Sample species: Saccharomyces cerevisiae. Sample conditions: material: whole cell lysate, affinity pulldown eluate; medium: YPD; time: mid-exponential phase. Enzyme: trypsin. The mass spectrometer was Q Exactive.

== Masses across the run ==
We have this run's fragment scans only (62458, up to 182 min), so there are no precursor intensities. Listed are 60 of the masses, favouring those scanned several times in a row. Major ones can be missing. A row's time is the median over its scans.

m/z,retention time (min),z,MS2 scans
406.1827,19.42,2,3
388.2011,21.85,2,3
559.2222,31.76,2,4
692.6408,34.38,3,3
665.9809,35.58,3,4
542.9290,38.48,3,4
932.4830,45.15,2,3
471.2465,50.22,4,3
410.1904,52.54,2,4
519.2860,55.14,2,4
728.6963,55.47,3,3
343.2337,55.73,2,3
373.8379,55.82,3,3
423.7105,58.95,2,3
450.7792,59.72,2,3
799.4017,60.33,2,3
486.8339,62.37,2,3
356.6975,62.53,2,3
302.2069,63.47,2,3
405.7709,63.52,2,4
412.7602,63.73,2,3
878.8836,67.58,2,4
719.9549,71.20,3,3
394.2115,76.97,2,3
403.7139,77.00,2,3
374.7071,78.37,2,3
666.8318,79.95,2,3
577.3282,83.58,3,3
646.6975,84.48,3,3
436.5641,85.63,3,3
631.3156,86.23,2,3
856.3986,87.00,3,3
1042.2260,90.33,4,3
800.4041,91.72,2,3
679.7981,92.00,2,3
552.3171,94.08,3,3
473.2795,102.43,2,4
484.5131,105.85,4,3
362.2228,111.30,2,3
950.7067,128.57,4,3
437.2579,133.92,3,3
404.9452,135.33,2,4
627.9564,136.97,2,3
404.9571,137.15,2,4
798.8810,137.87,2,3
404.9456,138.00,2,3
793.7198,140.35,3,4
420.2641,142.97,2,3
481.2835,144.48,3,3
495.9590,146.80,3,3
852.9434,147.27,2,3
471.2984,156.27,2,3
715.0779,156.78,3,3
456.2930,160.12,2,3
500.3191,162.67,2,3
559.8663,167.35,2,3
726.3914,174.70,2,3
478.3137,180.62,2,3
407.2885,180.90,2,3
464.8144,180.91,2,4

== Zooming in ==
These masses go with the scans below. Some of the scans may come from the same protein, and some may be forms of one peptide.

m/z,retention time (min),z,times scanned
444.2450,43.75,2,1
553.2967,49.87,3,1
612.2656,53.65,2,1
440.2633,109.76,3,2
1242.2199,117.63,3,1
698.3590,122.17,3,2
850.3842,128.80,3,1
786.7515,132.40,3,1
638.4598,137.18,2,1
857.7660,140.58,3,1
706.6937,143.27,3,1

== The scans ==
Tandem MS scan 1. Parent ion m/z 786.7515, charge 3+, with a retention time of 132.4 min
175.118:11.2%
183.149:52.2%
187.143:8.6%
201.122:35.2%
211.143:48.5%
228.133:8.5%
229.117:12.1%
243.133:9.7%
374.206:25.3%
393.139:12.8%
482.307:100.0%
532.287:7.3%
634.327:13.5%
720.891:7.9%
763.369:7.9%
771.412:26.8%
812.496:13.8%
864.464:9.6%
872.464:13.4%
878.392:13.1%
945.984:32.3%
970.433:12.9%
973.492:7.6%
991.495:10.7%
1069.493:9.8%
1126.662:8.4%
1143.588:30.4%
ID: GSIPLYWTQDASNLTTKPPIR (0.90)
From: Polyphosphoinositide phosphatase (FIG4, P42837)
Interpreted peaks:
y4 482.307
y16++ 945.984
y14++ 771.412
PLY internal 374.206
y7 812.496
y1 175.118
y15++ 864.464
y10 1126.662
y13++ 720.891

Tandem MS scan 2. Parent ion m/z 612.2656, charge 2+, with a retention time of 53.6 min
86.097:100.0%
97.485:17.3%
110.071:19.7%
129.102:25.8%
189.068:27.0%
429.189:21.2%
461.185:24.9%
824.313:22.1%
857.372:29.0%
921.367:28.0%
ID: MGLPDGESNM[+15.9949]R picked at isotope +1 (0.75)
From: Arrestin-related trafficking adapter 10 (ART10, P18634), if the peptide is right
Interpreted peaks:
immonium L/I 86.097
y8-CH4SO 857.372
y8 921.367
b2 189.068
y8++ 461.185
y7 824.313
y8-CH4SO++ 429.189

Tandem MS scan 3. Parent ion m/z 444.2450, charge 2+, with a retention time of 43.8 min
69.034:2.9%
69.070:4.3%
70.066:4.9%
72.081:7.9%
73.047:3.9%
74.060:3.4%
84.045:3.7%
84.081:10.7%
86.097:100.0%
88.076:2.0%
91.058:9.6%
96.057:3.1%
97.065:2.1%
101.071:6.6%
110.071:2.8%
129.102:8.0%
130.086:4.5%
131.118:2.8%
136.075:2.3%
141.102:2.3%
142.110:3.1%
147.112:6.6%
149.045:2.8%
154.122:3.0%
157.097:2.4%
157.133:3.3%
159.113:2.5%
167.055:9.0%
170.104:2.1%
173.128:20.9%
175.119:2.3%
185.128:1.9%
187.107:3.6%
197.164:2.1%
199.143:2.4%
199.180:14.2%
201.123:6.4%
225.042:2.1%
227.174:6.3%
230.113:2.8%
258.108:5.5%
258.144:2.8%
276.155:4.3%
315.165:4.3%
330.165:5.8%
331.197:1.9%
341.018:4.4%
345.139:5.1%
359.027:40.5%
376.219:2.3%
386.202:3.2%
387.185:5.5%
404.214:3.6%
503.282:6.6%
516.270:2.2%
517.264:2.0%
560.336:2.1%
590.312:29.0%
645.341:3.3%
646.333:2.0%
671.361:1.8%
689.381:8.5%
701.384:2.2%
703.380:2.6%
ID: TPVSASPTK (0.98)
From: Transcriptional repressor XBP1 (XBP1, P40489)
Interpreted peaks:
y6 590.312
immonium K-NH3 84.081
y7 689.381
y1-H2O 129.102
immonium V 72.081
y1 147.112
y5 503.282
immonium P 70.066
y1-NH3 130.086
a1 74.060
y7-H2O 671.361

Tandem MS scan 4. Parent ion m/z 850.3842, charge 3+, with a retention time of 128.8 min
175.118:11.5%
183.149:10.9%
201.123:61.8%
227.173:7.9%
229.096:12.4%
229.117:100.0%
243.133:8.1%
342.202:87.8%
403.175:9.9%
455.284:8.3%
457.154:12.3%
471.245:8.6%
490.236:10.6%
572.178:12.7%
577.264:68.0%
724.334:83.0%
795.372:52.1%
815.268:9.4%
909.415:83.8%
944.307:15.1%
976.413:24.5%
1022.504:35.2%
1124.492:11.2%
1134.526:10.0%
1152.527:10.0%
ID: DLIIEPDEDDNEELNAFSNNSR (0.90)
From: Arrestin-related trafficking adapter 10 (ART10, P18634)
Interpreted peaks:
b2 229.117
b3 342.202
y8 909.415
y6 724.334
y5 577.264
a2 201.123
y7 795.372
y9 1022.504
PDEDD internal 572.178
PDED internal 457.154
y1 175.118
y4 490.236
b4 455.284
IE internal 243.133
LI internal 227.173

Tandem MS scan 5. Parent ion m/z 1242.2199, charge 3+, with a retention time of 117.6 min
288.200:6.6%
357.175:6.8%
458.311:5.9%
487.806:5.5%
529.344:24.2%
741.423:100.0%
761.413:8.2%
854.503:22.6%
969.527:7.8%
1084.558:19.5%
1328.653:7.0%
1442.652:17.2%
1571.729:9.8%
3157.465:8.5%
ID: LKDQIYGQASNFGEDEDNEEDNEDDLPDAAVIR (0.90)
From: Superficial pseudohyphal growth protein 1 (SFG1, Q12507)
Interpreted peaks:
y7 741.423
y5 529.344
y8 854.503
y10 1084.558
y13 1442.652
y14 1571.729
b6 761.413
y9 969.527
DQI internal 357.175
y2 288.200
y4 458.311

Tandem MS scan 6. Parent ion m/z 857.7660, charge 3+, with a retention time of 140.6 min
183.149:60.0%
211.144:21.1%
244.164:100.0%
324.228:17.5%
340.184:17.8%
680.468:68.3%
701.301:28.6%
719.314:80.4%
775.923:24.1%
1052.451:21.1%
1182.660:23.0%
ID: M[+15.9949]IHSSFPM[+15.9949]SPLESNSDVPLLLPK (0.60)
From: Superficial pseudohyphal growth protein 1 (SFG1, Q12507), if the peptide is right
Interpreted peaks:
y2 244.164
b6 719.314
y6 680.468
PL-CO internal 183.149
b6-H2O 701.301
y11 1182.660
PL internal 211.144
PLE internal 340.184
PLL internal 324.228

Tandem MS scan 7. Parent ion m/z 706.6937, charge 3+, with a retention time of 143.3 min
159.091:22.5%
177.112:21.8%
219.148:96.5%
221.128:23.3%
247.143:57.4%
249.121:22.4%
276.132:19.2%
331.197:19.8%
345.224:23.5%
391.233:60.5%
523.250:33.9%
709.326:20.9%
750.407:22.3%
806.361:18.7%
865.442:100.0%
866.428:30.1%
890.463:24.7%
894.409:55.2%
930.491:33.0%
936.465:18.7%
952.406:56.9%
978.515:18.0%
ID: VFPPDNVWNALDGSSKPFK (0.90)
From: Arrestin-related trafficking adapter 10 (ART10, P18634)
Interpreted peaks:
y8 865.442
a2 219.148
y3 391.233
b2 247.143
PPDNV internal 523.250
immonium W 159.091
y7 750.407
PPDNVW internal 709.326
y17++ 936.465
y9 978.515

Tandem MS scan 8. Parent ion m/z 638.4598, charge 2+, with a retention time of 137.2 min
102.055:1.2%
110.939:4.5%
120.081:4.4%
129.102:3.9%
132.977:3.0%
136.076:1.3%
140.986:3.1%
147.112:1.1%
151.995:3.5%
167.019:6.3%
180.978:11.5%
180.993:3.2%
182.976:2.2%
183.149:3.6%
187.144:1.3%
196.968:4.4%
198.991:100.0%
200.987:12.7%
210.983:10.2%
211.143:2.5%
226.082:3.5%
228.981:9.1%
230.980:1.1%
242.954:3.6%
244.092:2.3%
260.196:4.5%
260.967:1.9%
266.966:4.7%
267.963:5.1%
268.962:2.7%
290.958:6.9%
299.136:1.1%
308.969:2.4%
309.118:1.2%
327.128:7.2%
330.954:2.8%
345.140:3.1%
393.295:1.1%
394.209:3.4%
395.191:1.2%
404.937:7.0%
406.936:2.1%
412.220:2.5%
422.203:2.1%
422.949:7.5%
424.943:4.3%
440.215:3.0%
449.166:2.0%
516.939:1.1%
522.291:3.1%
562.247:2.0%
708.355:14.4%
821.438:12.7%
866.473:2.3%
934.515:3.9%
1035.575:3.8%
ID: no confident match

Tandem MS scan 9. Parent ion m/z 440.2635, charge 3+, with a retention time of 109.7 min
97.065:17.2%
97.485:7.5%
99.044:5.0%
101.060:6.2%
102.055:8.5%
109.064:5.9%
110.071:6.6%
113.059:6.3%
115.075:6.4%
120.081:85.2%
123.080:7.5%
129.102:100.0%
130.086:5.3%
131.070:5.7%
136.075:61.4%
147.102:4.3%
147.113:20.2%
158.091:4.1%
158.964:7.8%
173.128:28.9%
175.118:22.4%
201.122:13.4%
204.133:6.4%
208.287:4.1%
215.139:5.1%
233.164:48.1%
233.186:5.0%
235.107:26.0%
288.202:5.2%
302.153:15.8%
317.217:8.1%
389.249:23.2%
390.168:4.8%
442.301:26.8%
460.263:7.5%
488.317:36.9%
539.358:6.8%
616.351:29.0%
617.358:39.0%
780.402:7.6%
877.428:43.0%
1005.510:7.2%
ID: KLSIPYEVTLR (0.99)
From: Trafficking protein particle complex II-specific subunit 120 (TRS120, Q04183)
Interpreted peaks:
immonium Y 136.075
y5 617.358
y4 488.317
b4 442.301
y3 389.249
y1 175.118
immonium E 102.055
b5 539.358
y2 288.202
y1-NH3 158.091

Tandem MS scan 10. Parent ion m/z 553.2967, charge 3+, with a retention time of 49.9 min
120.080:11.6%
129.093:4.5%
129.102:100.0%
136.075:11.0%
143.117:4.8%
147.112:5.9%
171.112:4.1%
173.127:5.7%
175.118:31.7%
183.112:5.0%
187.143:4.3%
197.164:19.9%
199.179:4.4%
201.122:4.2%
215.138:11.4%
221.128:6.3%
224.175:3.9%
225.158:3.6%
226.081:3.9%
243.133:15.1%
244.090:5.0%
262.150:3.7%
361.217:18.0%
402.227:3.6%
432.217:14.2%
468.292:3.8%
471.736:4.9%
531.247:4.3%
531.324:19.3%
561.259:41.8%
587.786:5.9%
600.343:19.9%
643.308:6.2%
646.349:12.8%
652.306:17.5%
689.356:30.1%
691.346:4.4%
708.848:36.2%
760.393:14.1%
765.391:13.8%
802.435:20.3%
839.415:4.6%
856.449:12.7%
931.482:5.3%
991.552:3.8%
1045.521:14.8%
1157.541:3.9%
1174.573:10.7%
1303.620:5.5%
ID: KILEENELKEQER (0.99)
From: a variant or close relative of RNA polymerase-associated protein CTR9 (CTR9, P89105)
Interpreted peaks:
y4 561.259
y11++ 708.848
y1 175.118
y5 689.356
y6 802.435
y10++ 652.306
LE internal 243.133
y8 1045.521
y3 432.217
y12++ 765.391
b7 856.449
LE-CO internal 215.138
y9 1174.573
y10-H2O++ 643.308
y9++ 587.786
y10 1303.620
y7 931.482
EN internal 244.090
b7-NH3 839.415
EN-H2O internal 226.081
b2-H2O 224.175
y9-NH3 1157.541
b2-NH3 225.158

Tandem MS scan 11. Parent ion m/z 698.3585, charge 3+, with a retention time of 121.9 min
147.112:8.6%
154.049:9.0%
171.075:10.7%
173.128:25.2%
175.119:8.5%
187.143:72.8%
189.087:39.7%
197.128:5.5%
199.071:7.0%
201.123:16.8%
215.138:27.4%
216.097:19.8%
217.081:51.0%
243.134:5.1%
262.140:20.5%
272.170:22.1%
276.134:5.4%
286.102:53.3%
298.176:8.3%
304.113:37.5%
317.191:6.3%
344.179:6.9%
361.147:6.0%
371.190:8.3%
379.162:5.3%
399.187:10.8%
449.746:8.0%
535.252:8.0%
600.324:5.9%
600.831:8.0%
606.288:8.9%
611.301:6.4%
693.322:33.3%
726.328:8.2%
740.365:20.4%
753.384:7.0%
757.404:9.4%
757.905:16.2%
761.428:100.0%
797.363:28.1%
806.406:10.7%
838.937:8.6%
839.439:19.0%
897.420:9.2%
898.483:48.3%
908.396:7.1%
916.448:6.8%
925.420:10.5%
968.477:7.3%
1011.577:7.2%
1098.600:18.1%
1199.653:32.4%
ID: SESIYSQVTSLHPAYIAAR (0.99)
From: RNA polymerase-associated protein CTR9 (CTR9, P89105)
Interpreted peaks:
y7 761.428
b3-H2O 286.102
b2 217.081
y8 898.483
a2 189.087
b3 304.113
y11 1199.653
SI-CO internal 173.128
SQ internal 216.097
y10 1098.600
SI internal 201.123
y14++ isotope 757.905
b4-H2O 399.187
y14++ 757.404
y15++ 838.937
y1 175.119
y8++ 449.746
y9 1011.577
b2-H2O 199.071
y3 317.191
YSQ-H2O internal 361.147
y11++ 600.324
YSQ internal 379.162

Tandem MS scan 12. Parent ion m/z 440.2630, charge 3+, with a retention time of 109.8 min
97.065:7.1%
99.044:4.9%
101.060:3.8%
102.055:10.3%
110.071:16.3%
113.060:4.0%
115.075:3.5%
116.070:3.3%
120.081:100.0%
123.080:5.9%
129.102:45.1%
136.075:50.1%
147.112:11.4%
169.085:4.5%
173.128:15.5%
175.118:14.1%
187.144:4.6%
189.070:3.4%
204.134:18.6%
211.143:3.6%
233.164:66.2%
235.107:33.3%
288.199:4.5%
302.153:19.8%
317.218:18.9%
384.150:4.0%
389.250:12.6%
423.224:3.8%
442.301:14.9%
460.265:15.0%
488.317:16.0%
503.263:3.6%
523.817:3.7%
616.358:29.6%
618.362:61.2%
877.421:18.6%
The same precursor as scan 9 and at about the same time. Recurring here: that scan's b4, y1, y2, y3 and y4.
ID: KLSIPYEVTLR (0.99)
From: Trafficking protein particle complex II-specific subunit 120 (TRS120, Q04183)
Interpreted peaks:
immonium Y 136.075
y4 488.317
b4 442.301
y1 175.118
y3 389.250
immonium E 102.055
y2 288.199

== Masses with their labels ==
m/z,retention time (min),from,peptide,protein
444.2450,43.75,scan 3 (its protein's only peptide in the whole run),TPVSASPTK,XBP1 (rests on one peptide)
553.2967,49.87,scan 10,KILEENELKEQER,a variant or close relative of CTR9
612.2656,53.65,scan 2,MGLPDGESNM[+15.9949]R picked at isotope +1 (uncertain),"ART10, if the peptide is right"
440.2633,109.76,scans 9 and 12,KLSIPYEVTLR,TRS120
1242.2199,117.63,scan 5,LKDQIYGQASNFGEDEDNEEDNEDDLPDAAVIR,SFG1
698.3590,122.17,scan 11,SESIYSQVTSLHPAYIAAR,CTR9
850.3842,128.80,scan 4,DLIIEPDEDDNEELNAFSNNSR,ART10
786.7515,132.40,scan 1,GSIPLYWTQDASNLTTKPPIR,FIG4
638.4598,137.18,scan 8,not assigned,-
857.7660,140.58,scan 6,M[+15.9949]IHSSFPM[+15.9949]SPLESNSDVPLLLPK (uncertain),"SFG1, if the peptide is right"
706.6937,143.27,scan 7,VFPPDNVWNALDGSSKPFK,ART10

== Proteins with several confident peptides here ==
- Scans 4 and 7: 2 peptides of Arrestin-related trafficking adapter 10 (ART10, P18634). These scans cover residues 86-104 and 209-230 of its 518 residues. Scan 2 may belong here too.
- Scans 10 and 11: 2 peptides of RNA polymerase-associated protein CTR9 (CTR9, P89105) or of its close relatives.